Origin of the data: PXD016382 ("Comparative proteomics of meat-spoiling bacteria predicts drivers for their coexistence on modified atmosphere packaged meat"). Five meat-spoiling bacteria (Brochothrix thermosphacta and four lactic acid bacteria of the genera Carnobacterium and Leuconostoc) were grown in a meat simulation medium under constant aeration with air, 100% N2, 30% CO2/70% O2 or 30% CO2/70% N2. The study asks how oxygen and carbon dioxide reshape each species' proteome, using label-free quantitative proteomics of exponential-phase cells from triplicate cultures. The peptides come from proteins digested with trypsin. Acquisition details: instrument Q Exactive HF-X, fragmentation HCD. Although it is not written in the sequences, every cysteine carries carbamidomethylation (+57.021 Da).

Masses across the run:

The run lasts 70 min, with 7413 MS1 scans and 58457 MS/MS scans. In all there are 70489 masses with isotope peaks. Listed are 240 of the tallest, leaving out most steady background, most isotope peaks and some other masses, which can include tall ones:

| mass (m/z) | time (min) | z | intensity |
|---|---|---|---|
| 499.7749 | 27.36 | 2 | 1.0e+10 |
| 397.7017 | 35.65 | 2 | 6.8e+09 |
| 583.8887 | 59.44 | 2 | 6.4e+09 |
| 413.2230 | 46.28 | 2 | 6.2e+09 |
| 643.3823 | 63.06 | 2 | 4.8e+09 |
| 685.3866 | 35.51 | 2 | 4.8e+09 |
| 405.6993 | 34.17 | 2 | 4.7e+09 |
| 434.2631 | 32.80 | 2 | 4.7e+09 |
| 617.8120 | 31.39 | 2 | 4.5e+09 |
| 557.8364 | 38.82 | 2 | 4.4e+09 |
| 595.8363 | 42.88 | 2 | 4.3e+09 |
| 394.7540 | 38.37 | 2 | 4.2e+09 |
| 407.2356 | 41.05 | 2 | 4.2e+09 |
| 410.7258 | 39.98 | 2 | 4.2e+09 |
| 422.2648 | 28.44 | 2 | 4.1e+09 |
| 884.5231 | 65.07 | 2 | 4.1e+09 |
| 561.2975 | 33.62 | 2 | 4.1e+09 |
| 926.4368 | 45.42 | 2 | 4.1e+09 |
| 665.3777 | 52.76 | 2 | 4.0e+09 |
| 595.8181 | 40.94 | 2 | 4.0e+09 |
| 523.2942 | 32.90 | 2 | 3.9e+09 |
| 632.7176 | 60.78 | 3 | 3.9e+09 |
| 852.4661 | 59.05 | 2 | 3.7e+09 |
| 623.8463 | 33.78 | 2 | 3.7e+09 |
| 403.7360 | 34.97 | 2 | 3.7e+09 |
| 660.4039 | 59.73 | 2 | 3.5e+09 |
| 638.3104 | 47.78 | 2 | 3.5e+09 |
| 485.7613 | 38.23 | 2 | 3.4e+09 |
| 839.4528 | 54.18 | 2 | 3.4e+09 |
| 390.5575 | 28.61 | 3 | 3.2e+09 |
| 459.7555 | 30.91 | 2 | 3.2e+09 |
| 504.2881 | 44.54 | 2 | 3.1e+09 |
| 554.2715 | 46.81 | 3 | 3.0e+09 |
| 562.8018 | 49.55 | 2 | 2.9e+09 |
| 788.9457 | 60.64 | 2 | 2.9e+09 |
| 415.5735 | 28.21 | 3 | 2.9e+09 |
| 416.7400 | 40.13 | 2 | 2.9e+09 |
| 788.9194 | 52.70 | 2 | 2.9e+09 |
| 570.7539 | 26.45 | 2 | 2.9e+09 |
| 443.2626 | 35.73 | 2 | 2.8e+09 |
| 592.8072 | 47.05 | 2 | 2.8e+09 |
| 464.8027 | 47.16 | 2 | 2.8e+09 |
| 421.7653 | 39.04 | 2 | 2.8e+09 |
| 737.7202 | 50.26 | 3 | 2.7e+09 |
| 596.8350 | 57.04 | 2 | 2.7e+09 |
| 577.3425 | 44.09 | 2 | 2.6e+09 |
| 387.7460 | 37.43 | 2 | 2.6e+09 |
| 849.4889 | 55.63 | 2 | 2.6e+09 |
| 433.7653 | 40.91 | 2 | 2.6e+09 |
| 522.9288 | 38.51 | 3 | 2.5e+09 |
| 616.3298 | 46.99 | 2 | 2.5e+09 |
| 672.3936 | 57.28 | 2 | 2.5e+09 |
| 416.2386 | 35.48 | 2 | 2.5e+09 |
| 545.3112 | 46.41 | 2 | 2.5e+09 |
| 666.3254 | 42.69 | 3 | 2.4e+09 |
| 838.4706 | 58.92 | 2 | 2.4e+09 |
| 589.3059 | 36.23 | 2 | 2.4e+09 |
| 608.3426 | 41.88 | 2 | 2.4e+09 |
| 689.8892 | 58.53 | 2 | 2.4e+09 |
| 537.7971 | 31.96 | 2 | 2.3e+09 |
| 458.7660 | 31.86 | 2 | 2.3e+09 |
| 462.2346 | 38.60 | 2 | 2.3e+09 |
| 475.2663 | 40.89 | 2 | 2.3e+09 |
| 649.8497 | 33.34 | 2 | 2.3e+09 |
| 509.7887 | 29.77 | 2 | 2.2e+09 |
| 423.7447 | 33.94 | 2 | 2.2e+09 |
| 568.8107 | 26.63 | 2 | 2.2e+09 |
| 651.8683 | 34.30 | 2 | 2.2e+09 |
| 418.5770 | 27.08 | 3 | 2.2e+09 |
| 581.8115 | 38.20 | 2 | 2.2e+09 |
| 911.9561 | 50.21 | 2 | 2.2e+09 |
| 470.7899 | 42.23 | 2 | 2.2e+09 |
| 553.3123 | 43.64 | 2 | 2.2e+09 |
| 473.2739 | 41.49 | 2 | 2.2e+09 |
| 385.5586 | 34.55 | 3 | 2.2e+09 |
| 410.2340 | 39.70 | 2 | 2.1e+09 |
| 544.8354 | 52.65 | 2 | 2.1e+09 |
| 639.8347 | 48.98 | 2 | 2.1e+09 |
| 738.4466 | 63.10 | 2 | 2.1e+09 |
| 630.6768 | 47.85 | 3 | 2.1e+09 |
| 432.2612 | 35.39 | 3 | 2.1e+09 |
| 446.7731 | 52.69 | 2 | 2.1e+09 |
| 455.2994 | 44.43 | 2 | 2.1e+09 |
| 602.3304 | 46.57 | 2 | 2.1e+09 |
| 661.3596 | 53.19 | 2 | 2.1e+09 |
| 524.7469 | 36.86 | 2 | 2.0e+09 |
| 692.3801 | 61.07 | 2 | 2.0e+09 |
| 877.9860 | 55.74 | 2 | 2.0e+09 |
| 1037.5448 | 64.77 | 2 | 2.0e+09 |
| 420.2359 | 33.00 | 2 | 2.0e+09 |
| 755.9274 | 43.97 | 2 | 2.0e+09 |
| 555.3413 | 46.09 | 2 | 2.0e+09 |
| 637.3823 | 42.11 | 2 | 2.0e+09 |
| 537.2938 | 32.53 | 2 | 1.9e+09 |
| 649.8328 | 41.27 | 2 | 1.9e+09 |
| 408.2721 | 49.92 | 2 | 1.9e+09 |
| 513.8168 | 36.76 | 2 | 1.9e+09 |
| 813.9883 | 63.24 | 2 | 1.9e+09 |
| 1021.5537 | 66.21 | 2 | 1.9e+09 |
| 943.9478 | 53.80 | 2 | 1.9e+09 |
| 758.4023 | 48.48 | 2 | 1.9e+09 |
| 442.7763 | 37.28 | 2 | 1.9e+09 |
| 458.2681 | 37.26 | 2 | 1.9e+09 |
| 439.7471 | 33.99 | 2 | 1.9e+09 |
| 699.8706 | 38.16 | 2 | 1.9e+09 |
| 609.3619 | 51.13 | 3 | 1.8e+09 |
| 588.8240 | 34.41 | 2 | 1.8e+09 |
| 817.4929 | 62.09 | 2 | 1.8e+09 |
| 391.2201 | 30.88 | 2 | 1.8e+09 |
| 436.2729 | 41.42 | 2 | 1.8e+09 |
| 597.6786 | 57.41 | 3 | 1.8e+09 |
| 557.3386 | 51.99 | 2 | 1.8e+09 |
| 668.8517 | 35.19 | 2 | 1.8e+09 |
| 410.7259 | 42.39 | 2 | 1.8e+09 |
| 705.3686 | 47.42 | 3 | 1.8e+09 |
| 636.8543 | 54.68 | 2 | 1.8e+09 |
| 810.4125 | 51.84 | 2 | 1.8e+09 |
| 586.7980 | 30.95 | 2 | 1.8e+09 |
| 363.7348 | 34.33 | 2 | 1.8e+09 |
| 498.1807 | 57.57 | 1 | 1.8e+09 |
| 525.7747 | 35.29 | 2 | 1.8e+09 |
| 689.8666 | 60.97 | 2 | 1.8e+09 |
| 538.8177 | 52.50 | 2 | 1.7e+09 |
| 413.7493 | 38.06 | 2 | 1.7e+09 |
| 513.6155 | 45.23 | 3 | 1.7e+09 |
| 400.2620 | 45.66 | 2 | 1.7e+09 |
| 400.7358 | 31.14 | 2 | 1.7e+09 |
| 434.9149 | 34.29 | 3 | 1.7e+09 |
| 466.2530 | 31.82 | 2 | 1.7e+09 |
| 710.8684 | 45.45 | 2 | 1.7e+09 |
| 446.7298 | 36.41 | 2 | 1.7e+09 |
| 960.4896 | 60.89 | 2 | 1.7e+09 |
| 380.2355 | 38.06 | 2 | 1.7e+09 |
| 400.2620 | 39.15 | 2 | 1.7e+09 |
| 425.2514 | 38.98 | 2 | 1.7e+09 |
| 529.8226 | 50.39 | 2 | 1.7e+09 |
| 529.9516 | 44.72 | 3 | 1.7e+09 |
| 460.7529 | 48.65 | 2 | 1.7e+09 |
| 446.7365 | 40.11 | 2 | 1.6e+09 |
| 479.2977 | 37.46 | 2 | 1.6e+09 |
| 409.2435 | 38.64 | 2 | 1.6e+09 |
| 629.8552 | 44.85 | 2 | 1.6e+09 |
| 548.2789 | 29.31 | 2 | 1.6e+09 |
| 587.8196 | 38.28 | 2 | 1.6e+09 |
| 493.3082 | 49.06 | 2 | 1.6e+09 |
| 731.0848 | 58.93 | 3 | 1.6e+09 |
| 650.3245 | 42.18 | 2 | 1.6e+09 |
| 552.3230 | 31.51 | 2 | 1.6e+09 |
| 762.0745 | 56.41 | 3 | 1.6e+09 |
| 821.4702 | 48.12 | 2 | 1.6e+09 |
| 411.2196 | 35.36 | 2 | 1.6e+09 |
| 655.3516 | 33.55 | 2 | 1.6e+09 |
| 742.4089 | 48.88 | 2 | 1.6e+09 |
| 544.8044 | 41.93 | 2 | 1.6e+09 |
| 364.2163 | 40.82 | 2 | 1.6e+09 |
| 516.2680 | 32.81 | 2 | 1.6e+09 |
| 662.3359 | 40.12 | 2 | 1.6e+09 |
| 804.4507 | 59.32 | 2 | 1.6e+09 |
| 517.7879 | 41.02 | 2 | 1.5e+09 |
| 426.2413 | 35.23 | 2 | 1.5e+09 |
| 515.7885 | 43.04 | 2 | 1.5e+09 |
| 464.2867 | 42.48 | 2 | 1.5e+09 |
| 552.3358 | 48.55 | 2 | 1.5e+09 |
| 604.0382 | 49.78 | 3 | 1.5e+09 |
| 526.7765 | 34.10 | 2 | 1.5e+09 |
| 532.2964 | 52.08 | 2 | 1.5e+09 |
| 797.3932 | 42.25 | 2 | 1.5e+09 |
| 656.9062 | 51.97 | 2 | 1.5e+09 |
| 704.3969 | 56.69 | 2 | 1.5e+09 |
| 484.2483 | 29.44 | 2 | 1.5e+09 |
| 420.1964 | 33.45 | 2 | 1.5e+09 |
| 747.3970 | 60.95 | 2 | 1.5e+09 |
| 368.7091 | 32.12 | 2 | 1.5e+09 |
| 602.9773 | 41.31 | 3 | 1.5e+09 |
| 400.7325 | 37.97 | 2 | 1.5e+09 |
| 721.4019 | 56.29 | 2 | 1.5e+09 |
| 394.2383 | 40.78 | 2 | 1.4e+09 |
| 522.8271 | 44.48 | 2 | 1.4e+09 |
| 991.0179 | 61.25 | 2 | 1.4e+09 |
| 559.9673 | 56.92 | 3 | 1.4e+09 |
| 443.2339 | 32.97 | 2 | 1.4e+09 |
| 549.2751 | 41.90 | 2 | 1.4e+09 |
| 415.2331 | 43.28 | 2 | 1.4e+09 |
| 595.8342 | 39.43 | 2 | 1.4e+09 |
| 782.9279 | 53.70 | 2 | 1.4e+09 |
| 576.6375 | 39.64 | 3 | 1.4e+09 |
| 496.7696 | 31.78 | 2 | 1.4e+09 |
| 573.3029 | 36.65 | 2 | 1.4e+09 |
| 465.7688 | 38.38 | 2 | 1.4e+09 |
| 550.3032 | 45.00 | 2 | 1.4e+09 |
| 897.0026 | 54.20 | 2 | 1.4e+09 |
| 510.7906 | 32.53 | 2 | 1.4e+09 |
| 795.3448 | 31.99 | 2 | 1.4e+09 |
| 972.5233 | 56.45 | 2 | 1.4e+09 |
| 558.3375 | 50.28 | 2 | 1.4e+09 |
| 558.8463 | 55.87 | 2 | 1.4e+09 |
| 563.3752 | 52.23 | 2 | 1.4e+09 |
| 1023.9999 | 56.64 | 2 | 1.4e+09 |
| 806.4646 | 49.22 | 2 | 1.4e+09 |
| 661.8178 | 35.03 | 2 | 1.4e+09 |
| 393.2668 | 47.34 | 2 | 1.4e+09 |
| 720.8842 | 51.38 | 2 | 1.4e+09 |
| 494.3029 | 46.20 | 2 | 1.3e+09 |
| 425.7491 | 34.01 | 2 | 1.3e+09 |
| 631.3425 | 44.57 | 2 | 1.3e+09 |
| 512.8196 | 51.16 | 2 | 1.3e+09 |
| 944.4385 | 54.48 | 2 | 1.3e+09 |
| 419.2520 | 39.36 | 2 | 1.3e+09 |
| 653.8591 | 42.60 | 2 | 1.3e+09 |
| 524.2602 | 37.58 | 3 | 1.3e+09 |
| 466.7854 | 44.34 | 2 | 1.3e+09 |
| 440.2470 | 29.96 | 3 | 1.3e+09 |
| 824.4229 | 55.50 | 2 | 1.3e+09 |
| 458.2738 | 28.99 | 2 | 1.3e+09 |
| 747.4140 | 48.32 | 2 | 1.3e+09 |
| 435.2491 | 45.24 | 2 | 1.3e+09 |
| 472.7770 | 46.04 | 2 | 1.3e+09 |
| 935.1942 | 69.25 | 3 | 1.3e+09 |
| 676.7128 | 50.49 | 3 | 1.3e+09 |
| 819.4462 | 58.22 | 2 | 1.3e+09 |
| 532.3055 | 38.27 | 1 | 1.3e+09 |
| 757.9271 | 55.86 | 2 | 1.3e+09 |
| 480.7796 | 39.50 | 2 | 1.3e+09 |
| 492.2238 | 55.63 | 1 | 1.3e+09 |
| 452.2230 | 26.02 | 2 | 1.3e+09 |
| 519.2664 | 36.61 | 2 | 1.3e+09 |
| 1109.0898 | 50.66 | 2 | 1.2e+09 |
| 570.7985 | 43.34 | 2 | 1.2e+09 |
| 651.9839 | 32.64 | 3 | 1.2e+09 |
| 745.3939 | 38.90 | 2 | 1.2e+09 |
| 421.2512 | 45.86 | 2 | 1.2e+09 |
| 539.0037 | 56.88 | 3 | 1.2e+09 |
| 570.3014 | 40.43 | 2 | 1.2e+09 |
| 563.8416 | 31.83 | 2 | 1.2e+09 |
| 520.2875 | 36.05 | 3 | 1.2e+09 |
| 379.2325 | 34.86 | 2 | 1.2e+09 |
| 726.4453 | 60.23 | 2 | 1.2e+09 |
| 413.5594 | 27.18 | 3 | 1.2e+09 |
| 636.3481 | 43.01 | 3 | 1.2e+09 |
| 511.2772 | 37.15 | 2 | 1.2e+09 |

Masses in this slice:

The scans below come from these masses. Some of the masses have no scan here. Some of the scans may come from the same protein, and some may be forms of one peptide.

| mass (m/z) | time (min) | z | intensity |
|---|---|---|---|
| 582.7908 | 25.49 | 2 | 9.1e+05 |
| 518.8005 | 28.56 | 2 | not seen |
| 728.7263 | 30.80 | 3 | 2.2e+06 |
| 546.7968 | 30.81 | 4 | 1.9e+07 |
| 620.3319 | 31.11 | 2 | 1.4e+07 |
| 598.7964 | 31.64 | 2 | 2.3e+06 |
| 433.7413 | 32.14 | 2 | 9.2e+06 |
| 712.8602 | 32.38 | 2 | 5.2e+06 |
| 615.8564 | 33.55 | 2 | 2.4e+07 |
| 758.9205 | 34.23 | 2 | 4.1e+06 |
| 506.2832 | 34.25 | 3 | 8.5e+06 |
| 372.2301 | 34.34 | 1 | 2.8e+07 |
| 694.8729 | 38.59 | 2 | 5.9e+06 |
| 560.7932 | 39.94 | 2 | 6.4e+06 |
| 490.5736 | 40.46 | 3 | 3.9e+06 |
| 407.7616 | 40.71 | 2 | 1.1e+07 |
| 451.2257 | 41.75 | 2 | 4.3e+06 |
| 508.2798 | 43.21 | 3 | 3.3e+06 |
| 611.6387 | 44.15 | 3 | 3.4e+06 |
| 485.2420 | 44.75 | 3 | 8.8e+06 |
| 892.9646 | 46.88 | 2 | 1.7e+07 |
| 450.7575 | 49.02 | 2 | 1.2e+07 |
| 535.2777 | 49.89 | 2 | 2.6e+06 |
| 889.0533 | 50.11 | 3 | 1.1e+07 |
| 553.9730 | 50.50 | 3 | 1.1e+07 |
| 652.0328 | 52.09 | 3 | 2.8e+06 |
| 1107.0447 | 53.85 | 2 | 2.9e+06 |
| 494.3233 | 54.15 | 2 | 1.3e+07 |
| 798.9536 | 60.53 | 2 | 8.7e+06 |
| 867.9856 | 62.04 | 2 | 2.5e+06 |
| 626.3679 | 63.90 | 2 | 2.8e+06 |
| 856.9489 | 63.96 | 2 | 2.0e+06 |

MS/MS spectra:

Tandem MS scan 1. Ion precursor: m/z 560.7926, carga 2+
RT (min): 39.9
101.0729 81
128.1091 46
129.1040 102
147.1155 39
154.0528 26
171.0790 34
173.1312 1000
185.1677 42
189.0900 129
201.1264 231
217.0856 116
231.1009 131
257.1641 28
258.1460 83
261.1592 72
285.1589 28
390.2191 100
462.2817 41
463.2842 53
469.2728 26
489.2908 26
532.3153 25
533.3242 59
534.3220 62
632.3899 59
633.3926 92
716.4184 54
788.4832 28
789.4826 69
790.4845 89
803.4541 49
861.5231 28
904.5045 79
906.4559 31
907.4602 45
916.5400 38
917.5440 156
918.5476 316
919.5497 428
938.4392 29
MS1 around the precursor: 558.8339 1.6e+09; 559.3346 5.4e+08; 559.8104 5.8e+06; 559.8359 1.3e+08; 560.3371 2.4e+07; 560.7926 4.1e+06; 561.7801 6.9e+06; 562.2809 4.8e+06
Proposed sequence: SETSGVAVWGK - very likely, 90%
Source protein: Phage major capsid protein (CNY62_02465, A0A291BVU1)
Assigned peaks: 189.09 a2, 217.09 b2, 129.10 y1-H2O, 390.22 y3, 904.50 y9, 716.42 y7, 803.45 y8, 147.12 y1, 489.29 y4

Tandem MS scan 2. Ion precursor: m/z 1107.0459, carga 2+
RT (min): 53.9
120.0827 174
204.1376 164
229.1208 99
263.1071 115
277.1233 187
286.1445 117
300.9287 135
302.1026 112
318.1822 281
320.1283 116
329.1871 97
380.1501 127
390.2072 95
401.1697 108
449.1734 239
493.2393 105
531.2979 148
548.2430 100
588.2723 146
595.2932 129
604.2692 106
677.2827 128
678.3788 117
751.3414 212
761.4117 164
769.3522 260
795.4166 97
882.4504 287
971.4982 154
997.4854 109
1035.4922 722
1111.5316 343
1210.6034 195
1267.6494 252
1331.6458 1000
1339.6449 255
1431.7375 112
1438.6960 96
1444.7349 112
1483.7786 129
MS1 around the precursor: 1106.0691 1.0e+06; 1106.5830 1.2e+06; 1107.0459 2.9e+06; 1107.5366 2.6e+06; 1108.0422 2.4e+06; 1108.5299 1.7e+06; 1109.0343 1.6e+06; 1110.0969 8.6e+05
Proposed sequence: EFLSEYLPAQPGNM(ox)STLDGK - very likely, 90%
Source protein: tRNA-specific 2-thiouridylase MnmA (mnmA, A0A1D2KJ03)
Assigned peaks: 1331.65 y13, 1035.49 y10, 769.35 b6, 1267.65 y13-CH4SO, 751.34 b6-H2O, 277.12 b2, 120.08 imm(F), 204.14 y2, 971.50 y10-CH4SO, 588.27 b5-H2O, 380.15 internal SEY, 286.14 internal LDG, 1444.73 y14, 493.24 internal LSEY, 229.12 internal LD, 390.21 b3

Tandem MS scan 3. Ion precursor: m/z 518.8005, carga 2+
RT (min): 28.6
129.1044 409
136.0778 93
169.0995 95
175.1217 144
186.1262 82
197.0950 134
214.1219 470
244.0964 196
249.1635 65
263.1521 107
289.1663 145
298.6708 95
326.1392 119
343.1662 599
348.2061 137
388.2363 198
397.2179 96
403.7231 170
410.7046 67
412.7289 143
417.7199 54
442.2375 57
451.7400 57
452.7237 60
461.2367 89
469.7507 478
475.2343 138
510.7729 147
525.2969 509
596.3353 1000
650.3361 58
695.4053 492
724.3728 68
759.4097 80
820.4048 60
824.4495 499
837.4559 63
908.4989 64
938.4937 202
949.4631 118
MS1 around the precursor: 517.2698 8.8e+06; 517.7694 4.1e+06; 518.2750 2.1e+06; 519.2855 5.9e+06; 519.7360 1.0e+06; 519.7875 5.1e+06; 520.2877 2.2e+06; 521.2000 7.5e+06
Proposed sequence: KAISYVAER - very likely, 90%
Source protein: Phage major capsid protein (CNY62_02465, A0A291BVU1)
Assigned peaks: 175.12 y1, 136.08 imm(Y), 724.37 y6, 908.50 y8, 837.46 y7, 820.40 y7-NH3

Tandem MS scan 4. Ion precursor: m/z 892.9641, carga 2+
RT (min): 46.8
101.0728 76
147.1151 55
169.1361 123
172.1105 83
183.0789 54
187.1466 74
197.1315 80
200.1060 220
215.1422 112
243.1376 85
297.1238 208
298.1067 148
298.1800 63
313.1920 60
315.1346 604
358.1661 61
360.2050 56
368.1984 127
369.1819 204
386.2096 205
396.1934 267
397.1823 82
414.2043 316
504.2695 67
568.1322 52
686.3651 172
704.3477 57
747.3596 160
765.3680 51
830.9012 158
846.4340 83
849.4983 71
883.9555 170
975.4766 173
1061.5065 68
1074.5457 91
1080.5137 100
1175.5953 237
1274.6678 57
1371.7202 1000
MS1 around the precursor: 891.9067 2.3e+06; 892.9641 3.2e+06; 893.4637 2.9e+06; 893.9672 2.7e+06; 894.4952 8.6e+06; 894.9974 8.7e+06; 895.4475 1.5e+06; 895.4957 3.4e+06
Proposed sequence: QADVPVTVEVNEDEIK - near certain, 99%
Source protein: tRNA-specific 2-thiouridylase MnmA (mnmA, A0A1D2KJ03)
Assigned peaks: 1371.72 y12, 315.13 b3, 414.20 b4, 396.19 b4-H2O, 1175.60 y10, 200.11 b2, 297.12 b3-H2O, 386.21 a4, 975.48 y8, 686.37 y12^2+, 883.96 p-H2O^2+, 747.36 y6, 298.11 b3-NH3, 169.14 internal VP-CO, 215.14 internal EI-CO, 1074.55 y9, 243.14 internal EI, 846.43 y7, 172.11 a2, 197.13 internal VP, 101.07 a1, 504.27 y4, 298.18 internal PVT, 358.17 internal DEI, 1274.67 y11, 147.12 y1, 183.08 b2-NH3

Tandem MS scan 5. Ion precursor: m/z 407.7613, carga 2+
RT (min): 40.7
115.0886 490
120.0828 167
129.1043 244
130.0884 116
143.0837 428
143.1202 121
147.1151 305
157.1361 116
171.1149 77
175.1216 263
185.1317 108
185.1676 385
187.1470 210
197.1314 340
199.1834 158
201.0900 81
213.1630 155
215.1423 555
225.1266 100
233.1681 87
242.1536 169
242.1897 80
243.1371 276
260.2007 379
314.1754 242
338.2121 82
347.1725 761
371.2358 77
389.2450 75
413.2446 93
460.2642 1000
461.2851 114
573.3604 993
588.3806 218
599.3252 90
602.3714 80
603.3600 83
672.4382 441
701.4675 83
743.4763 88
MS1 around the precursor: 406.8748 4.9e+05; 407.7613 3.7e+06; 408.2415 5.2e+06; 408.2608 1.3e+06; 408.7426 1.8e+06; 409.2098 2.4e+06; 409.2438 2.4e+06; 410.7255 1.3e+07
Proposed sequence: AAVIAELK - very likely, 95%
Source protein: Ethanolamine acetaldehyde oxydoreductase (eutE, A0A2X0QHS0)
Assigned peaks: 115.09 a2, 672.44 y6, 143.08 b2, 260.20 y2, 147.12 y1, 129.10 y1-H2O, 314.18 internal IAE, 242.15 b3, 130.09 y1-NH3, 413.24 internal VIAE, 743.48 y7, 242.19 y2-H2O, 371.24 y3-H2O, 389.25 y3

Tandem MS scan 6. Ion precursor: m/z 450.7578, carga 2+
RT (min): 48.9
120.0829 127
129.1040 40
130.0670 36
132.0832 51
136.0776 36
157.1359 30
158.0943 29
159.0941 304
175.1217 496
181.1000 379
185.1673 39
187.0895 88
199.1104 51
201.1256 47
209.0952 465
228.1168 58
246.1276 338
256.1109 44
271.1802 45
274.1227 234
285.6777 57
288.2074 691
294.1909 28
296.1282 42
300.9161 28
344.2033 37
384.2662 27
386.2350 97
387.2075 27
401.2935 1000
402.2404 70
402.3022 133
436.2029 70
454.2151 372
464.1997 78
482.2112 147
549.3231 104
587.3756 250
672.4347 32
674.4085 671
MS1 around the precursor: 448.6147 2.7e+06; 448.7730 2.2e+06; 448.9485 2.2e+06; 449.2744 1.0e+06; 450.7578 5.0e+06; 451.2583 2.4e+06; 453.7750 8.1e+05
Proposed sequence: EPSWLLR - near certain, 99%
Source protein: DUF1129 domain-containing protein (BTBSAS_60091, A0A1D2JYV6)
Assigned peaks: 401.29 y3, 288.21 y2, 674.41 y5, 175.12 y1, 209.10 b2-H2O, 246.13 internal SW-CO, 159.09 imm(W), 587.38 y4, 274.12 internal SW, 482.21 b4-H2O, 386.24 y6^2+, 285.68 y4-NH3^2+, 199.11 a2, 271.18 y2-NH3, 256.11 internal SW-H2O, 296.13 b3-H2O, 158.09 y1-NH3, 294.19 y4^2+, 387.21 internal SWL, 384.27 y3-NH3

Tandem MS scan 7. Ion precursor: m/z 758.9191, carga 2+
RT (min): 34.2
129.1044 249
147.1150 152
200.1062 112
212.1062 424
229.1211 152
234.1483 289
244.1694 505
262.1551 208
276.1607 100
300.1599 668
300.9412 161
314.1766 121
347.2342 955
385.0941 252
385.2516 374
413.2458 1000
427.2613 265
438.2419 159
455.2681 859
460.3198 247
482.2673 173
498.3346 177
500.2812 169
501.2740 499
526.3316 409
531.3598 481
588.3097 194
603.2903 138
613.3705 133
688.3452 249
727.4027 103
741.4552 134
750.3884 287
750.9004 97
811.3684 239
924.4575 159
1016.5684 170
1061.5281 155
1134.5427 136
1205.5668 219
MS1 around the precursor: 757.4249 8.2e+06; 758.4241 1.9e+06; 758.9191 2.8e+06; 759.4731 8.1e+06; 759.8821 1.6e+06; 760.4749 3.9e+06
Proposed sequence: KAQQQLATFPQEK - very likely, 90%
Source protein: Ethanolamine acetaldehyde oxydoreductase (eutE, A0A2X0QHS0)
Assigned peaks: 501.27 y4, 750.39 p-NH3^2+, 1016.57 b9, 438.24 b4-H2O, 147.12 y1, 276.16 y2

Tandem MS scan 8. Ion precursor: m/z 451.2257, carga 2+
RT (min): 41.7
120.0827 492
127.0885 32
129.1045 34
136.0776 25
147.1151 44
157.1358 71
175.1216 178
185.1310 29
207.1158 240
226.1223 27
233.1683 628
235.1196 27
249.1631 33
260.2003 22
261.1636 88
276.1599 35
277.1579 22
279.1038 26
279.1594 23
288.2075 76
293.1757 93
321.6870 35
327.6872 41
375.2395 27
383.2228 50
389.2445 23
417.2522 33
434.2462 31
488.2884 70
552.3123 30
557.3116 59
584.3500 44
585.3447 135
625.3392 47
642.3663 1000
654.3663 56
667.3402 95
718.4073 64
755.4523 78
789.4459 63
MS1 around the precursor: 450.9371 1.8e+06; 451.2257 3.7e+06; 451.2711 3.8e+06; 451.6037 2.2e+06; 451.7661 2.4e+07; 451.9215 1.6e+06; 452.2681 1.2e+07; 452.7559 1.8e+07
Proposed sequence: SFDYLEK - near certain, 98%
Source protein: 3'-5' exonuclease DinG (dinG, A0A1D2LZY0)
Assigned peaks: 120.08 imm(F), 207.12 a2, 667.34 y5, 147.12 y1, 276.16 y2, 129.10 y1-H2O, 552.31 y4, 136.08 imm(Y), 389.24 y3

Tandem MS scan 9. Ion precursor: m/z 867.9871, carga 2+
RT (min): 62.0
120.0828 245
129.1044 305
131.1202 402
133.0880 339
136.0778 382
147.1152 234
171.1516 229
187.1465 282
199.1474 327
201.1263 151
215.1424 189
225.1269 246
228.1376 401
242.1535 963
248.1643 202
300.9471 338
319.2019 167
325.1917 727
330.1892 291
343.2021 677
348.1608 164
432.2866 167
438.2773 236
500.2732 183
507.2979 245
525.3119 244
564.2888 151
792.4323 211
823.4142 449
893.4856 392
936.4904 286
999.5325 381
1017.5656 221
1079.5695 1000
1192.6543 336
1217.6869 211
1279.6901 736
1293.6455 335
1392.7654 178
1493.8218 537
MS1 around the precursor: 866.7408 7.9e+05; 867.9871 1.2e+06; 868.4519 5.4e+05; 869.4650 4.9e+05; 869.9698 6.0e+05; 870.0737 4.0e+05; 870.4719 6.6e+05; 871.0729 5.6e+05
Proposed sequence: LQTISIWTSSWLATK - near certain, 99%
Source protein: Uncharacterized protein (BTBSAS_70009, A0A1D2K0U4)
Assigned peaks: 1079.57 y9, 242.15 b2, 1279.69 y11, 325.19 b3-H2O, 343.20 b3, 1493.82 y13, 893.49 y8, 1192.65 y10, 129.10 y1-H2O, 187.15 internal TI-CO, 225.13 b2-NH3, 525.31 b5-H2O, 438.28 b4-H2O, 147.12 y1, 792.43 y7, 248.16 y2, 215.14 internal TI, 1392.77 y12, 432.29 y4, 319.20 y3, 201.13 internal IS

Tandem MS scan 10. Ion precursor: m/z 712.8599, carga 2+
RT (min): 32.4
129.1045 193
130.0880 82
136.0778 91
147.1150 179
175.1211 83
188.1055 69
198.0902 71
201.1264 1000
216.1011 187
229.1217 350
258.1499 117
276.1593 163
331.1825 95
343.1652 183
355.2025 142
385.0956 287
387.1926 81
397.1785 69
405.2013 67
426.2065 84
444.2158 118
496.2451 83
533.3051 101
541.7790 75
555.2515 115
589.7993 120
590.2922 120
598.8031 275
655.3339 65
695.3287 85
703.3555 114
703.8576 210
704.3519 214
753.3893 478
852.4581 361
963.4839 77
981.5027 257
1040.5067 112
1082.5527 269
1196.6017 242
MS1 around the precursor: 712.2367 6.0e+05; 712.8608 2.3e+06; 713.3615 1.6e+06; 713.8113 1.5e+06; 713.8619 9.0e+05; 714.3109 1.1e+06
Proposed sequence: DINTEVGYKEEK - near certain, 99%
Source protein: Phage major capsid protein (CNY62_02465, A0A291BVU1)
Assigned peaks: 201.13 a2, 753.39 y6, 852.46 y7, 229.12 b2, 598.80 y10^2+, 1082.55 y9, 981.50 y8, 1196.60 y10, 704.35 p-NH3^2+, 703.86 p-H2O^2+, 129.10 y1-H2O, 216.10 internal NT, 343.17 b3, 147.12 y1, 276.16 y2, 590.29 y10-NH3^2+, 589.80 y10-H2O^2+, 444.22 b4, 258.15 y2-H2O, 555.25 b5-H2O, 533.31 y4, 136.08 imm(Y), 426.21 b4-H2O, 130.09 y1-NH3, 387.19 y3-H2O, 963.48 y8-H2O, 541.78 y9^2+, 198.09 internal NT-H2O, 188.11 internal NT-CO, 405.20 y3

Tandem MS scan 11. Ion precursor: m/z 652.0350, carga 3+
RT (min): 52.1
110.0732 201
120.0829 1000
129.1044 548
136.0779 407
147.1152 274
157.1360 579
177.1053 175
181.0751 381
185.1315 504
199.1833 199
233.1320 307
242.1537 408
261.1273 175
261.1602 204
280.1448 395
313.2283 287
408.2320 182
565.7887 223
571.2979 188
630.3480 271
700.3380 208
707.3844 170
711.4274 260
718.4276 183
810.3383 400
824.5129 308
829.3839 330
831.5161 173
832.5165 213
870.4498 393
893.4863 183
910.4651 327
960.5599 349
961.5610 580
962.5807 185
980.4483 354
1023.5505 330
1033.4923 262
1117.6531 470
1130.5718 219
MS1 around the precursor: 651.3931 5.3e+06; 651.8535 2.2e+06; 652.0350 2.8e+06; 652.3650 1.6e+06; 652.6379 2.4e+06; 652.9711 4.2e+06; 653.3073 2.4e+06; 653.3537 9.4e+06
Proposed sequence: KVANQIGIPYYAVNFEK - very likely, 90%
Source protein: tRNA-specific 2-thiouridylase MnmA (mnmA, A0A1D2KJ03)
Assigned peaks: 120.08 imm(F), 129.10 y1-H2O, 136.08 imm(Y), 870.45 y7, 824.51 b8, 147.12 y1, 711.43 b7, 565.79 y9^2+, 1130.57 y9, 707.38 y6
Likely co-fragmented peptide: LEHAEDDLGFEEYFNK/3 at m/z 652.64, with 261.16 y2, 408.23 y3, 571.30 y4, 700.34 y5, 810.34 b7, 829.38 y6, 980.45 b9

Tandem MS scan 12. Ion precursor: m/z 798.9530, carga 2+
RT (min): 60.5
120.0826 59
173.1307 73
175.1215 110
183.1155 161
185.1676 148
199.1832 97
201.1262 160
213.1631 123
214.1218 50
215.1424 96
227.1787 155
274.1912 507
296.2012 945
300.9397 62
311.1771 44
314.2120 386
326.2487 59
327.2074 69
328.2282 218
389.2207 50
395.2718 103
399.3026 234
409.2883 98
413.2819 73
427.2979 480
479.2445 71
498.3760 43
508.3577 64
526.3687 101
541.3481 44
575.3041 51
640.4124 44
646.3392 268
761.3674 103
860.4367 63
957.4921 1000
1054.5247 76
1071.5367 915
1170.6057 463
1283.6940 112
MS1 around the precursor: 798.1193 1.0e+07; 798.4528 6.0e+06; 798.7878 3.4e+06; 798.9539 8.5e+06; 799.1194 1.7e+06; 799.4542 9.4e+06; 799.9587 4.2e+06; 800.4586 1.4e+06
Proposed sequence: VTLLVNPVDAWDVR - near certain, 99%
Source protein: Phage major capsid protein (CNY62_02465, A0A291BVU1)
Assigned peaks: 957.49 y8, 296.20 b3-H2O, 1071.54 y9, 274.19 y2, 427.30 b4, 1170.61 y10, 314.21 b3, 646.34 y5, 399.30 a4, 328.23 internal TLL, 183.12 b2-H2O, 201.13 b2, 227.18 internal LL, 185.17 internal LV-CO, 213.16 internal LV, 1283.69 y11, 175.12 y1, 761.37 y6, 526.37 b5, 409.29 b4-H2O, 199.18 internal LL-CO, 215.14 internal TL, 173.13 a2, 479.24 y8^2+, 327.21 internal LVN, 508.36 b5-H2O, 860.44 y7, 326.25 internal LLV, 575.30 y4, 389.22 y3, 214.12 internal VN, 311.18 internal VNP, 640.41 b6

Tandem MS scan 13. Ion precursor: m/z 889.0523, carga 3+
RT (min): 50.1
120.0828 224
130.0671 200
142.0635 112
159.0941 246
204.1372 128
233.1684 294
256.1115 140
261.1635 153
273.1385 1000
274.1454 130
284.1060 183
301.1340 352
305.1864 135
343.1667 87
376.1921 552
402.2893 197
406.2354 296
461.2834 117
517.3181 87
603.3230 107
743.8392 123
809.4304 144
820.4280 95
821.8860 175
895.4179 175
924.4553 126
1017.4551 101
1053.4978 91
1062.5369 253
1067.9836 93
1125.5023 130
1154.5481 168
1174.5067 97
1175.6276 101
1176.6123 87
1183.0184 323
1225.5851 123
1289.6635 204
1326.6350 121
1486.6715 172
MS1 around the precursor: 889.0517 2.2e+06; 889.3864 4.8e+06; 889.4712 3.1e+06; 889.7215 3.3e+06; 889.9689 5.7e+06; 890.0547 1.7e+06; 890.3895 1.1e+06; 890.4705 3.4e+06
Proposed sequence: NWDDTDEFGVCTATEDYEDVRK - near certain, 99%
Source protein: tRNA-specific 2-thiouridylase MnmA (mnmA, A0A1D2KJ03)
Assigned peaks: 273.14 a2, 301.13 b2, 1183.02 y20^2+, 159.09 imm(W), 120.08 imm(F), 402.29 y3, 284.11 b2-NH3, 821.89 y14^2+, 895.42 y15^2+, 1486.67 y12, 1154.55 y9, 809.43 y6, 1125.50 y19^2+, 274.15 internal TAT, 924.46 y7, 743.84 y12^2+, 1225.59 y10, 1326.64 y11, 1017.46 y17^2+, 1174.51 y20-NH3^2+, 1067.98 y18^2+, 1053.50 y8, 517.32 y4

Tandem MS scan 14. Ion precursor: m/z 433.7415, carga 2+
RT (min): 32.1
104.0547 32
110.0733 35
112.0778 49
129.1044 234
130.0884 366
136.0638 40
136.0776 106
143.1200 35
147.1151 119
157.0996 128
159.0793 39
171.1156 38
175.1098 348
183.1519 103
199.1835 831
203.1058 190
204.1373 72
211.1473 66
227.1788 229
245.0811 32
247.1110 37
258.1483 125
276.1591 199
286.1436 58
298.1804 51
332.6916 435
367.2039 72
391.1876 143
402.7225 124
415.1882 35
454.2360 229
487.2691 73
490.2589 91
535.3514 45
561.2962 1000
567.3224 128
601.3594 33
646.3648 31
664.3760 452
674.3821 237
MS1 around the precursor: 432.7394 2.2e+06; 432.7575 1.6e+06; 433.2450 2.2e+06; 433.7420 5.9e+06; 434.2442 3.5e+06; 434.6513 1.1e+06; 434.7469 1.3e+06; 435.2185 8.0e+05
Proposed sequence: TTPLSYGK - near certain, 99%
Source protein: Uncharacterized protein (BTBSAS_70009, A0A1D2K0U4)
Assigned peaks: 664.38 y6, 332.69 y6^2+, 130.09 y1-NH3, 175.11 a2, 129.10 y1-H2O, 454.24 y4, 203.11 b2, 567.32 y5, 147.12 y1, 136.08 imm(Y), 367.20 y3, 204.14 y2, 298.18 internal PLS, 646.36 y6-H2O

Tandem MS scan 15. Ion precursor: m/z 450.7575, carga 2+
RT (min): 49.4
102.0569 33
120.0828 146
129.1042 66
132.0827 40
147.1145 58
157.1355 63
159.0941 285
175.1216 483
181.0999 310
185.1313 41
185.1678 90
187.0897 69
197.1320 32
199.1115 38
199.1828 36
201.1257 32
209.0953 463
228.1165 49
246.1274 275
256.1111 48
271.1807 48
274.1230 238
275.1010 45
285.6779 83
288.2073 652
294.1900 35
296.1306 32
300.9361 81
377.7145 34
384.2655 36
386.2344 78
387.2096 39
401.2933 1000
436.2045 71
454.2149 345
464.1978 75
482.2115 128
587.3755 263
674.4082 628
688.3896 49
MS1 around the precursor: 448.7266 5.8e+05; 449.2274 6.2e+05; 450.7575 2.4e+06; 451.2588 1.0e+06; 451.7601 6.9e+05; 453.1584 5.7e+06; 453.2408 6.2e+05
Same precursor as scan 6 and at about the same time. The peaks in common include that scan's y1, y2, y3, y4, y4^2+, y5 and y6^2+.
Proposed sequence: EPSWLLR - near certain, 99%
Source protein: DUF1129 domain-containing protein (BTBSAS_60091, A0A1D2JYV6)
Assigned peaks: 401.29 y3, 288.21 y2, 674.41 y5, 175.12 y1, 209.10 b2-H2O, 159.09 imm(W), 246.13 internal SW-CO, 587.38 y4, 274.12 internal SW, 482.21 b4-H2O, 285.68 y4-NH3^2+, 386.23 y6^2+, 271.18 y2-NH3, 256.11 internal SW-H2O, 387.21 internal SWL, 199.11 a2, 384.27 y3-NH3, 294.19 y4^2+, 102.06 a1, 296.13 b3-H2O

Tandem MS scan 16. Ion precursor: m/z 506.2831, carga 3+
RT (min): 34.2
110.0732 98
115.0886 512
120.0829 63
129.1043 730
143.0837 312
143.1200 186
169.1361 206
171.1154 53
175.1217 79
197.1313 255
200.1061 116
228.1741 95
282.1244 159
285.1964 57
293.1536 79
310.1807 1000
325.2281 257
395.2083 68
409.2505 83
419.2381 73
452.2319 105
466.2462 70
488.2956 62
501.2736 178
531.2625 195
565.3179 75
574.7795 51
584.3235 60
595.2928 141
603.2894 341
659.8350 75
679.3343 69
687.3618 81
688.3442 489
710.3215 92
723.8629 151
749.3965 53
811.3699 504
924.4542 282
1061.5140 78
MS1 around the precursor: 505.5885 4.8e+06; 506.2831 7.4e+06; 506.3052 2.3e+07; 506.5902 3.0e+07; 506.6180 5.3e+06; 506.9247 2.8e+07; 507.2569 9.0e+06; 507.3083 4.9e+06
Proposed sequence: KAQQQLATFPQEK - very likely, 90%
Source protein: Ethanolamine acetaldehyde oxydoreductase (eutE, A0A2X0QHS0)
Assigned peaks: 501.27 y4, 120.08 imm(F), 584.32 b5, 749.40 y6

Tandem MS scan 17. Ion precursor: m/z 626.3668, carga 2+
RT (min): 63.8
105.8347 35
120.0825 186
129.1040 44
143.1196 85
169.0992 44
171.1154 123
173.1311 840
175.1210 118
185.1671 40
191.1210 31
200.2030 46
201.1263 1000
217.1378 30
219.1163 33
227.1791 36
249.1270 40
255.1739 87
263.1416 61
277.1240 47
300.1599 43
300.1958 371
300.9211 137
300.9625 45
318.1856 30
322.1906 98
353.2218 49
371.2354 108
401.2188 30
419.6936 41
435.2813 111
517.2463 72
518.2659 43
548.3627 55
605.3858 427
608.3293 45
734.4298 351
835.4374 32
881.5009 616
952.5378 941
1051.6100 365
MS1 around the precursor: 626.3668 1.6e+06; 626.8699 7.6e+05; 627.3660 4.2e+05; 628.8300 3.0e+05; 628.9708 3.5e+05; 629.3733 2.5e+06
Proposed sequence: SLVAFEGLIFR - near certain, 99%
Source protein: 3'-5' exonuclease DinG (dinG, A0A1D2LZY0)
Assigned peaks: 201.13 b2, 952.54 y8, 173.13 a2, 881.50 y7, 605.39 y5, 300.20 b3, 1051.61 y9, 734.43 y6, 120.08 imm(F), 171.12 internal VA, 175.12 y1, 435.28 y3, 371.24 b4, 322.19 y2, 143.12 internal VA-CO, 548.36 y4, 353.22 b4-H2O, 277.12 internal FE, 300.16 internal EGL, 249.13 internal FE-CO, 227.18 internal LI, 219.12 internal AF, 191.12 internal AF-CO, 318.19 internal VAF

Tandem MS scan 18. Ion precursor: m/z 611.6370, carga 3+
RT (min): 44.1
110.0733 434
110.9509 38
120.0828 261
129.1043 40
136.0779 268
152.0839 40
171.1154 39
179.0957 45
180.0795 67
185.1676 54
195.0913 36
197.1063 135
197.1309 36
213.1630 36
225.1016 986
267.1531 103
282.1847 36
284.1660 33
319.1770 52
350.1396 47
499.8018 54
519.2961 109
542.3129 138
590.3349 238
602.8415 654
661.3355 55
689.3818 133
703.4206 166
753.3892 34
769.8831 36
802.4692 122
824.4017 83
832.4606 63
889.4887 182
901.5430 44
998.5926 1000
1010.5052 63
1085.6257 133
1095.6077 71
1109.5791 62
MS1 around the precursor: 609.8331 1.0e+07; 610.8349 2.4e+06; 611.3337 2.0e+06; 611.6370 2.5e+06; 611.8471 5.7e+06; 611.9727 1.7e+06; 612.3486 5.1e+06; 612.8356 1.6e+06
Proposed sequence: FFNDINTEVGYKEEK - toss-up, 60%
Source protein: Phage major capsid protein (CNY62_02465, A0A291BVU1), if the peptide is right
Assigned peaks: 136.08 imm(Y), 120.08 imm(F), 267.15 y4^2+, 769.88 y13^2+, 753.39 y6

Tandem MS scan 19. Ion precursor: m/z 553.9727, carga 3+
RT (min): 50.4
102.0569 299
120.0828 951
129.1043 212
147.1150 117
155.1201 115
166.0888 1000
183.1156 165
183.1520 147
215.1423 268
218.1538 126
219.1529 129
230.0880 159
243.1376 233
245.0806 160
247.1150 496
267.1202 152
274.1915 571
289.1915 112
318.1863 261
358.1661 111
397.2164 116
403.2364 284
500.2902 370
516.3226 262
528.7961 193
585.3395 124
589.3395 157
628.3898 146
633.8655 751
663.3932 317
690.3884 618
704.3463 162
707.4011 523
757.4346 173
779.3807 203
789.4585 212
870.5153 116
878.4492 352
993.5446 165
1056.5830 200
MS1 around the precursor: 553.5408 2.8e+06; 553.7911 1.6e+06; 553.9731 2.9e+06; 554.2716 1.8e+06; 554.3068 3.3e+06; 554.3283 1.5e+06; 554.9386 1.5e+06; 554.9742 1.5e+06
Proposed sequence: VM(ox)FPLGEIEKPEVR - near certain, 99%
Source protein: tRNA-specific 2-thiouridylase MnmA (mnmA, A0A1D2KJ03)
Assigned peaks: 120.08 imm(F), 633.87 y11^2+, 274.19 y2, 707.40 y12^2+, 247.12 b2, 500.29 y4, 102.06 imm(E), 403.24 y3, 215.14 internal EI-CO, 243.14 internal EI, 1056.58 y9, 528.80 y9^2+, 757.43 y6, 183.12 b2-CH4SO, 628.39 y5, 585.34 y10^2+, 397.22 internal PLGE, 870.52 y7
Likely co-fragmented peptide: LGEHNIDVLEGNEQFINAAK/4 at m/z 553.54, with 147.12 y1, 218.15 y2, 289.19 y3, 516.32 y5, 663.39 y6, 779.38 b7, 878.45 b8

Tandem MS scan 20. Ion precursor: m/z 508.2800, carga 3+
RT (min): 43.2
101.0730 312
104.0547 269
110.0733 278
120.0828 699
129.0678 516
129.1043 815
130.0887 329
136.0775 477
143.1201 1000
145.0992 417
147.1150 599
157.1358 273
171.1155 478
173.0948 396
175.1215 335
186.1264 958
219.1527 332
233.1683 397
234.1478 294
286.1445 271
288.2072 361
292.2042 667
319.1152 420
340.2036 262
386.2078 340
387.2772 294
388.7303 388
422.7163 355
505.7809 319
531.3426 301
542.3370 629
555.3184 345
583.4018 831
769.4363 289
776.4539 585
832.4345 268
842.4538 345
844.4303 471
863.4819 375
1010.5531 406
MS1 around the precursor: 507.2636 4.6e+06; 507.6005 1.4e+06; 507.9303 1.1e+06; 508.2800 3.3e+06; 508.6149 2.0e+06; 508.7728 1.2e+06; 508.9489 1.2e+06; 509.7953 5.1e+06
Proposed sequence: AGN(deam)GIVFSPHPNALK - very likely, 95%
Source protein: Ethanolamine acetaldehyde oxydoreductase (eutE, A0A2X0QHS0)
Assigned peaks: 129.10 y1-H2O, 120.08 imm(F), 542.34 y5, 147.12 y1, 776.45 y7, 129.07 b2, 844.43 b9, 1010.55 y9, 388.73 y7^2+, 863.48 y8, 555.32 y10^2+, 130.09 y1-NH3, 505.78 y9^2+, 101.07 a2, 110.07 imm(H), 286.14 internal N(deam)GI, 340.20 y6^2+

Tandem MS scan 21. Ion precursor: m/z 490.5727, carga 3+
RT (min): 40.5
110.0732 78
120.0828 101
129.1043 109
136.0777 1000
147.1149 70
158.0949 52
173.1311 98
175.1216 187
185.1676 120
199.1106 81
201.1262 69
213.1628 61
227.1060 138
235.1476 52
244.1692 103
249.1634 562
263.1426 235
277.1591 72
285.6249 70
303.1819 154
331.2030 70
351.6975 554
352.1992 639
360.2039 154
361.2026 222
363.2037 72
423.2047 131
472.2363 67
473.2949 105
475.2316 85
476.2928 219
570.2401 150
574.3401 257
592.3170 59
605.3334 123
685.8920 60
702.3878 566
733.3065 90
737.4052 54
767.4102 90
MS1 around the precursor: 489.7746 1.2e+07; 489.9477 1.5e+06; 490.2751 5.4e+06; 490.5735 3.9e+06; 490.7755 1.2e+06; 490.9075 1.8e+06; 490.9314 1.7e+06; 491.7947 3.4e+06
Proposed sequence: HDGLM(ox)YYTIGQR - near certain, 99%
Source protein: tRNA-specific 2-thiouridylase MnmA (mnmA, A0A1D2KJ03)
Assigned peaks: 136.08 imm(Y), 574.34 y5, 175.12 y1, 303.18 y2, 360.20 y3, 570.24 b5, 423.20 b4, 473.29 y4, 733.31 b6, 110.07 imm(H), 285.62 b5^2+, 737.41 y6, 158.09 y1-NH3

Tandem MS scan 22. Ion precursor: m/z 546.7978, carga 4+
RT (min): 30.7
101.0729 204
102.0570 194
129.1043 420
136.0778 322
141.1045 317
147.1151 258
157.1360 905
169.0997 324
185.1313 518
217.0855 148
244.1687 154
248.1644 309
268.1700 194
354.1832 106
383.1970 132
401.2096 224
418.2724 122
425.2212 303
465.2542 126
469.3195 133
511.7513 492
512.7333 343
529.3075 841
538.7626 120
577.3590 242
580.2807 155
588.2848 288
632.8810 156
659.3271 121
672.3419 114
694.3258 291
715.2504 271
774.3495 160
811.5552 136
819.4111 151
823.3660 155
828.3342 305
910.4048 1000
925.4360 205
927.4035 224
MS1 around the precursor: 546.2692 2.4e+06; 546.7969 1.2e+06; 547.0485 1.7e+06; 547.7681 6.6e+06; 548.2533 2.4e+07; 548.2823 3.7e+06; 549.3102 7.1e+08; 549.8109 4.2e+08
Proposed sequence: APQQYADEQNEVITKPKPK - near certain, 99%
Source protein: DUF1129 domain-containing protein (BTBSAS_60091, A0A1D2JYV6)
Assigned peaks: 129.10 y1-H2O, 169.10 b2, 136.08 imm(Y), 141.10 a2, 425.22 b4, 588.28 b5, 147.12 y1, 577.36 y10^2+, 101.07 imm(Q), 102.06 imm(E), 774.35 b7, 632.88 y11-NH3^2+, 244.17 y2, 811.56 y7, 469.32 y4, 659.33 b6, 354.18 internal PQQ

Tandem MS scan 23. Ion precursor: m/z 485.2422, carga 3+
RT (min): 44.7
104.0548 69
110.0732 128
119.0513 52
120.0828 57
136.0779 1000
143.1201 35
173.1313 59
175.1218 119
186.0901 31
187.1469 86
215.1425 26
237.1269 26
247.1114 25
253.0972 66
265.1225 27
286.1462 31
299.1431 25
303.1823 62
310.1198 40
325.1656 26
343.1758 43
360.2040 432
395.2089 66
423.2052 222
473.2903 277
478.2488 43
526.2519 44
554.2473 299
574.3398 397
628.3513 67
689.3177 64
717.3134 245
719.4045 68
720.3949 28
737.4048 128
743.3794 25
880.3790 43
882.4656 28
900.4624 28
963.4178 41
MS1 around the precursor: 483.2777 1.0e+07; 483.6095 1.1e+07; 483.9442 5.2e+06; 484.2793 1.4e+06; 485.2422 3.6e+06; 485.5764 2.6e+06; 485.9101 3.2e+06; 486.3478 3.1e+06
Relative to scan 21, the neutral mass is about 15.99 Da lighter. The peaks in common include scan 21's b4, y1, y2, y3, y4, y5 and y6. Moved by the same mass: scan 21's b5 to 554.25, b6 to 717.31.
Proposed sequence: HDGLMYYTIGQR - near certain, 99%
Source protein: tRNA-specific 2-thiouridylase MnmA (mnmA, A0A1D2KJ03)
Assigned peaks: 136.08 imm(Y), 360.20 y3, 574.34 y5, 554.25 b5, 473.29 y4, 717.31 b6, 423.21 b4, 110.07 imm(H), 737.40 y6, 175.12 y1, 187.15 internal TI-CO, 104.05 imm(M), 253.10 b2, 395.21 a4, 689.32 a6, 303.18 y2, 526.25 a5, 343.18 y3-NH3, 880.38 b7, 963.42 b8-H2O, 310.12 b3, 186.09 internal GQ, 286.15 internal DGL, 882.47 y7-H2O, 265.12 internal YT, 237.13 internal YT-CO, 215.14 internal TI, 247.11 internal YT-H2O

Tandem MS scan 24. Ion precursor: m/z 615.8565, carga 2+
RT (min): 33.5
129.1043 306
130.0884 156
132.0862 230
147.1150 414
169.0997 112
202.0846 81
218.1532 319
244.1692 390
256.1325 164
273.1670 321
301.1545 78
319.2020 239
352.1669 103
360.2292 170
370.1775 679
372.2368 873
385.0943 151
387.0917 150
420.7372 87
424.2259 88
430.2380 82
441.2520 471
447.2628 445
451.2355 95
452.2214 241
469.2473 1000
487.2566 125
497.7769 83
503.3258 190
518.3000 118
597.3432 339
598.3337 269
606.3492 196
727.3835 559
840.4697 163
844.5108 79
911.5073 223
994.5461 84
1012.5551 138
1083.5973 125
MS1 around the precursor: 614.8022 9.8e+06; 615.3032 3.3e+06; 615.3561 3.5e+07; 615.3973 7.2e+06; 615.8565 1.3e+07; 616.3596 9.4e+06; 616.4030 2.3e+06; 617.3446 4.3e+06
Proposed sequence: RLAEAADLATAK selected as M+1 - very likely, 90%
Source protein: tRNA-specific 2-thiouridylase MnmA (mnmA, A0A1D2KJ03)
Assigned peaks: 727.38 b7, 147.12 y1, 218.15 y2, 129.10 y1-H2O, 319.20 y3, 911.51 b9, 606.35 p-H2O^2+, 503.33 y5, 840.47 b8, 130.09 y1-NH3, 1012.56 b10, 1083.60 b11, 420.74 b8^2+, 994.55 b10-H2O, 497.78 b10-H2O^2+

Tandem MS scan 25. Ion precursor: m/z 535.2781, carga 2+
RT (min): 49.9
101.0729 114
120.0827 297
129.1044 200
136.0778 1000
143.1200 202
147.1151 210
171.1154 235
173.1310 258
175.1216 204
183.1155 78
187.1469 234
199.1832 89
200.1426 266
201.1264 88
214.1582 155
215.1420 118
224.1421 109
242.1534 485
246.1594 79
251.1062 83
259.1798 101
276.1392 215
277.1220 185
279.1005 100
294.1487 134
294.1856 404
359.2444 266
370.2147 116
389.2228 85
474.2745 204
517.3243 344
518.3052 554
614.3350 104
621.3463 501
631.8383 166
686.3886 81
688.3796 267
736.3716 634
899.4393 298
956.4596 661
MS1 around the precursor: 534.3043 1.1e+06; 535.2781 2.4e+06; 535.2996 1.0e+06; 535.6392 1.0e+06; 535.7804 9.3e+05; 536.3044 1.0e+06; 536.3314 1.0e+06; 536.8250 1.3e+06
Proposed sequence: LGYDFDIAR - near certain, 99%
Source protein: 3'-5' exonuclease DinG (dinG, A0A1D2LZY0)
Assigned peaks: 136.08 imm(Y), 956.46 y8, 736.37 y6, 621.35 y5, 899.44 y7, 120.08 imm(F), 359.24 y3, 171.12 b2, 175.12 y1, 474.27 y4, 143.12 a2, 279.10 internal YD, 251.11 internal YD-CO, 246.16 y2

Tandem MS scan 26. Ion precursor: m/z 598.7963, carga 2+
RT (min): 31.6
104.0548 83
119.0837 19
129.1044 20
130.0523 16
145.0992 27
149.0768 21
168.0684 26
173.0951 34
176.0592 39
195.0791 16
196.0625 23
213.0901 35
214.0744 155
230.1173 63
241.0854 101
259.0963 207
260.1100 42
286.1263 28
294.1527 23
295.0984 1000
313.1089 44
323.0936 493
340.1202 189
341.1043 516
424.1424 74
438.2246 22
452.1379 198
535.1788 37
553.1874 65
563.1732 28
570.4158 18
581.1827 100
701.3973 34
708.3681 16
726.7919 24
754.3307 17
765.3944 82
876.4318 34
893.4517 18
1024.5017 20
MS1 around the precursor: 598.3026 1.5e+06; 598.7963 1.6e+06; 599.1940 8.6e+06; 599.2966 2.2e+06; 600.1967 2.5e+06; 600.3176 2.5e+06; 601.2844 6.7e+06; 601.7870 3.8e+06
Proposed sequence: ATMQGTAELM(ox)K - very likely, 90%
Source protein: Ethanolamine acetaldehyde oxydoreductase (eutE, A0A2X0QHS0)
Assigned peaks: 104.05 imm(M), 765.39 y7, 701.40 y7-CH4SO, 173.10 b2, 876.43 y8-NH3, 286.13 b3-H2O, 145.10 a2, 294.15 y2, 438.22 y8-H2O^2+, 129.10 y1-H2O, 1024.50 y9, 893.45 y8, 708.37 y6

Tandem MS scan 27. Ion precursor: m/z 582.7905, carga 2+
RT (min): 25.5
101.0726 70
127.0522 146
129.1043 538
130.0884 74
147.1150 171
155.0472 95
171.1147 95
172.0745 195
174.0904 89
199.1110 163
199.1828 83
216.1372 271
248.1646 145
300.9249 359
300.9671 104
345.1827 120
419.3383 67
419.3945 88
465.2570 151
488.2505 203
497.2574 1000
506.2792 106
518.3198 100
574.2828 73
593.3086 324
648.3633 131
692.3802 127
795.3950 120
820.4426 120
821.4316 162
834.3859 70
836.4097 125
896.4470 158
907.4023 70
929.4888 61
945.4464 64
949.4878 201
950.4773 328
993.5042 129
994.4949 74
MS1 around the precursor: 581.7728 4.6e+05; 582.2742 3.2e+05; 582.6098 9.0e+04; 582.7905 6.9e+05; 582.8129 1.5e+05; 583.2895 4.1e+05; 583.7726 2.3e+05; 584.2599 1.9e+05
Proposed sequence: GNPTM(ox)TAEVTK - near certain, 99%
Source protein: Phage major capsid protein (CNY62_02465, A0A291BVU1)
Assigned peaks: 497.26 y9^2+, 129.10 y1-H2O, 488.25 y9-H2O^2+, 172.07 b2, 147.12 y1, 896.45 y8, 465.26 y9-CH4SO^2+, 248.16 y2, 648.36 y6, 993.50 y9, 795.40 y7, 155.05 b2-NH3, 130.09 y1-NH3, 574.28 p-NH3^2+
Likely co-fragmented peptide: SKEQVSPAYR/2 at m/z 582.81, with 216.14 b2, 345.18 b3, 506.28 y4, 593.31 y5, 692.38 y6, 820.44 y7, 949.49 y8

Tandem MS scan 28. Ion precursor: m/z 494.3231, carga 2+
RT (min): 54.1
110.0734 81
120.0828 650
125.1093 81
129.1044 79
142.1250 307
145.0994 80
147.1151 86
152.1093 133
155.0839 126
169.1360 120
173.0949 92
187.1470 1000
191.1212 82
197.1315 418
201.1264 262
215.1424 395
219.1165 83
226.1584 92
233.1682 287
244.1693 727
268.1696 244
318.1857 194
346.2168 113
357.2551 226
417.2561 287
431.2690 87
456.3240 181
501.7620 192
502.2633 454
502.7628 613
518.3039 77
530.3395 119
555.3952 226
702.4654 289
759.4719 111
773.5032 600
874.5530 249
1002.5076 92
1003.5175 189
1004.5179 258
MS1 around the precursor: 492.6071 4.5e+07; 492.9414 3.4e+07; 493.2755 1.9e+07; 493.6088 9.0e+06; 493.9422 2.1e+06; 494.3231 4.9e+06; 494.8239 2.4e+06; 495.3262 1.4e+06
Proposed sequence: LTAFVVLPK - near certain, 99%
Source protein: Phage major capsid protein (CNY62_02465, A0A291BVU1)
Assigned peaks: 187.15 a2, 244.17 y2, 120.08 imm(F), 773.50 y7, 197.13 b2-H2O, 215.14 b2, 702.47 y6, 417.26 internal AFVV, 874.55 y8, 268.17 b3-H2O, 555.40 y5, 357.26 y3, 318.19 internal AFV, 456.32 y4, 155.08 internal TA-H2O, 346.22 internal FVV, 173.09 internal TA, 226.16 y2-H2O, 147.12 y1, 219.12 internal AF, 191.12 internal AF-CO, 145.10 internal TA-CO, 129.10 y1-H2O

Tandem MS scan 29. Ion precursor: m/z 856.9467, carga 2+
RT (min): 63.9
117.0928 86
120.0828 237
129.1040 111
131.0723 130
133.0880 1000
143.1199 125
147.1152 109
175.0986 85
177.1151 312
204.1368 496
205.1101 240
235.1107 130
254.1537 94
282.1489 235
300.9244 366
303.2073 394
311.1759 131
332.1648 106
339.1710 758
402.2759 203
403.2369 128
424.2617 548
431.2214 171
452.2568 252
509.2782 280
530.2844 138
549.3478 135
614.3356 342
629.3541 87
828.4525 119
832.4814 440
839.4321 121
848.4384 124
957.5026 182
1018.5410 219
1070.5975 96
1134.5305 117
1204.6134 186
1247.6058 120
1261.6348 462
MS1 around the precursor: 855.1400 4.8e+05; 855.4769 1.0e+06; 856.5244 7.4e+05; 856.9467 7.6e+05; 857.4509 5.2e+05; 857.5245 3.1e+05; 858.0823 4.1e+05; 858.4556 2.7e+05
Proposed sequence: (pyro)-QGLGIGGEGEPWFVVGK - near certain, 99%
Source protein: tRNA-specific 2-thiouridylase MnmA (mnmA, A0A1D2KJ03)
Assigned peaks: 339.17 b4, 424.26 a5, 204.14 y2, 1261.63 y12, 832.48 y7, 303.21 y3, 509.28 b6, 452.26 b5, 120.08 imm(F), 282.15 b3, 1018.54 y9, 402.28 y4, 1204.61 y11, 530.28 internal PWFV, 549.35 y5, 311.18 a4, 403.24 internal FVVG, 848.44 p-NH3^2+, 129.10 y1-H2O, 147.12 y1, 254.15 a3, 629.35 internal PWFVV

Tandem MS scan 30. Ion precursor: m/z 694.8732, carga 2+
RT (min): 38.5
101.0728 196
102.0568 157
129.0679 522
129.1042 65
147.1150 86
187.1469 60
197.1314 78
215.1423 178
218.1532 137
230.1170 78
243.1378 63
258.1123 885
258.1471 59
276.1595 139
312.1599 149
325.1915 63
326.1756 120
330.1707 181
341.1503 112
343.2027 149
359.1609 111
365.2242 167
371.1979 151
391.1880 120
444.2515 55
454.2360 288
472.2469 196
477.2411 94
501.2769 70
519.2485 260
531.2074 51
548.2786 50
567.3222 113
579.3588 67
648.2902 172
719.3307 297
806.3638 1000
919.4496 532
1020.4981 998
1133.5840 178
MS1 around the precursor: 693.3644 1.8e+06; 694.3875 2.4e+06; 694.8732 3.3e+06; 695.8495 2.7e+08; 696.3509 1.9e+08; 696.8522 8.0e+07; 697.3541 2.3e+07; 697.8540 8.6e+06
Proposed sequence: AQQQLATFPQEK - toss-up, 60%
Source protein: Ethanolamine acetaldehyde oxydoreductase (eutE, A0A2X0QHS0), if the peptide is right
Assigned peaks: 276.16 y2, 147.12 y1, 258.15 y2-H2O

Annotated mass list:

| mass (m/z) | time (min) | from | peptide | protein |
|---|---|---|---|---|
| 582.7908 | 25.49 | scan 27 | GNPTM(ox)TAEVTK | Phage major capsid protein (A0A291BVU1) |
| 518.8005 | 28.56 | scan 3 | KAISYVAER | Phage major capsid protein (A0A291BVU1) |
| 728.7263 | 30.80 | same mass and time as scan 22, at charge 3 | APQQYADEQNEVITKPKPK | DUF1129 domain-containing protein (A0A1D2JYV6) |
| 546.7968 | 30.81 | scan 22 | APQQYADEQNEVITKPKPK | DUF1129 domain-containing protein (A0A1D2JYV6) |
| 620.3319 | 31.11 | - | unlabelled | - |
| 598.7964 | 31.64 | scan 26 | ATMQGTAELM(ox)K | eutE |
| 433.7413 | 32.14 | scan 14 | TTPLSYGK | Uncharacterized protein (A0A1D2K0U4) |
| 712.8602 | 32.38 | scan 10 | DINTEVGYKEEK | Phage major capsid protein (A0A291BVU1) |
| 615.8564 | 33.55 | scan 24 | RLAEAADLATAK selected as M+1 | mnmA |
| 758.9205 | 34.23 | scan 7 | KAQQQLATFPQEK | eutE |
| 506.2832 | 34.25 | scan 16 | KAQQQLATFPQEK | eutE |
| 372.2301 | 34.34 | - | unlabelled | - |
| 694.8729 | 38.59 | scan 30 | AQQQLATFPQEK (uncertain) | eutE, if the peptide is right |
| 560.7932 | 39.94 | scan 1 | SETSGVAVWGK | Phage major capsid protein (A0A291BVU1) |
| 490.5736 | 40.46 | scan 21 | HDGLM(ox)YYTIGQR | mnmA |
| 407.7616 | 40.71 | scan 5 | AAVIAELK | eutE |
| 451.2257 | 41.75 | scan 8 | SFDYLEK | dinG |
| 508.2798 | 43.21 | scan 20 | AGN(deam)GIVFSPHPNALK | eutE |
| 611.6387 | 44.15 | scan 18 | FFNDINTEVGYKEEK (uncertain) | Phage major capsid protein (A0A291BVU1), if the peptide is right |
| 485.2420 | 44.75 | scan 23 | HDGLMYYTIGQR | mnmA |
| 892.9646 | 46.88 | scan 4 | QADVPVTVEVNEDEIK | mnmA |
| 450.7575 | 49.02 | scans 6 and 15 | EPSWLLR | DUF1129 domain-containing protein (A0A1D2JYV6) |
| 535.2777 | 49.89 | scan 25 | LGYDFDIAR | dinG |
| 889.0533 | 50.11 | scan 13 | NWDDTDEFGVCTATEDYEDVRK | mnmA |
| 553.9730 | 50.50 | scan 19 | VM(ox)FPLGEIEKPEVR | mnmA |
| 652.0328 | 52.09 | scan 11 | KVANQIGIPYYAVNFEK | mnmA |
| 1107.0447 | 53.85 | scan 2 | EFLSEYLPAQPGNM(ox)STLDGK | mnmA |
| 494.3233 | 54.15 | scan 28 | LTAFVVLPK | Phage major capsid protein (A0A291BVU1) |
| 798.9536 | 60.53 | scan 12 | VTLLVNPVDAWDVR | Phage major capsid protein (A0A291BVU1) |
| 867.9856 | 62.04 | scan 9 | LQTISIWTSSWLATK | Uncharacterized protein (A0A1D2K0U4) |
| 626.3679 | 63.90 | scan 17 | SLVAFEGLIFR | dinG |
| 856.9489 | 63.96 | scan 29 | (pyro)-QGLGIGGEGEPWFVVGK | mnmA |

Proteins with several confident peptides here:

- Scans 1, 3, 10, 12, 27 and 28: 6 peptides of Phage major capsid protein (CNY62_02465, A0A291BVU1). These scans cover residues 67-77, 81-92, 130-140, 163-171, 271-284 and 316-324 of its 380 residues. Scan 18 may belong here too.
- Scans 2, 4, 11, 13, 19, 21, 23, 24 and 29: 8 peptides of tRNA-specific 2-thiouridylase MnmA (mnmA, A0A1D2KJ03). These scans cover residues 42-79, 169-194, 211-230, 235-263 and 313-328 of its 372 residues.
- Scans 5, 7, 16, 20 and 26: 4 peptides of Ethanolamine acetaldehyde oxydoreductase (eutE, A0A2X0QHS0). These scans cover residues 22-34, 134-148, 177-187 and 264-271 of its 482 residues. Scan 30 may belong here too.
- Scans 6, 15 and 22: 2 peptides of DUF1129 domain-containing protein (BTBSAS_60091, A0A1D2JYV6). These scans cover residues 66-91 of its 221 residues.
- Scans 8, 17 and 25: 3 peptides of 3'-5' exonuclease DinG (dinG, A0A1D2LZY0). These scans cover residues 108-116, 214-224 and 681-687 of its 930 residues.
- Scans 9 and 14: 2 peptides of Uncharacterized protein (BTBSAS_70009, A0A1D2K0U4). These scans cover residues 5-12 and 71-85 of its 134 residues.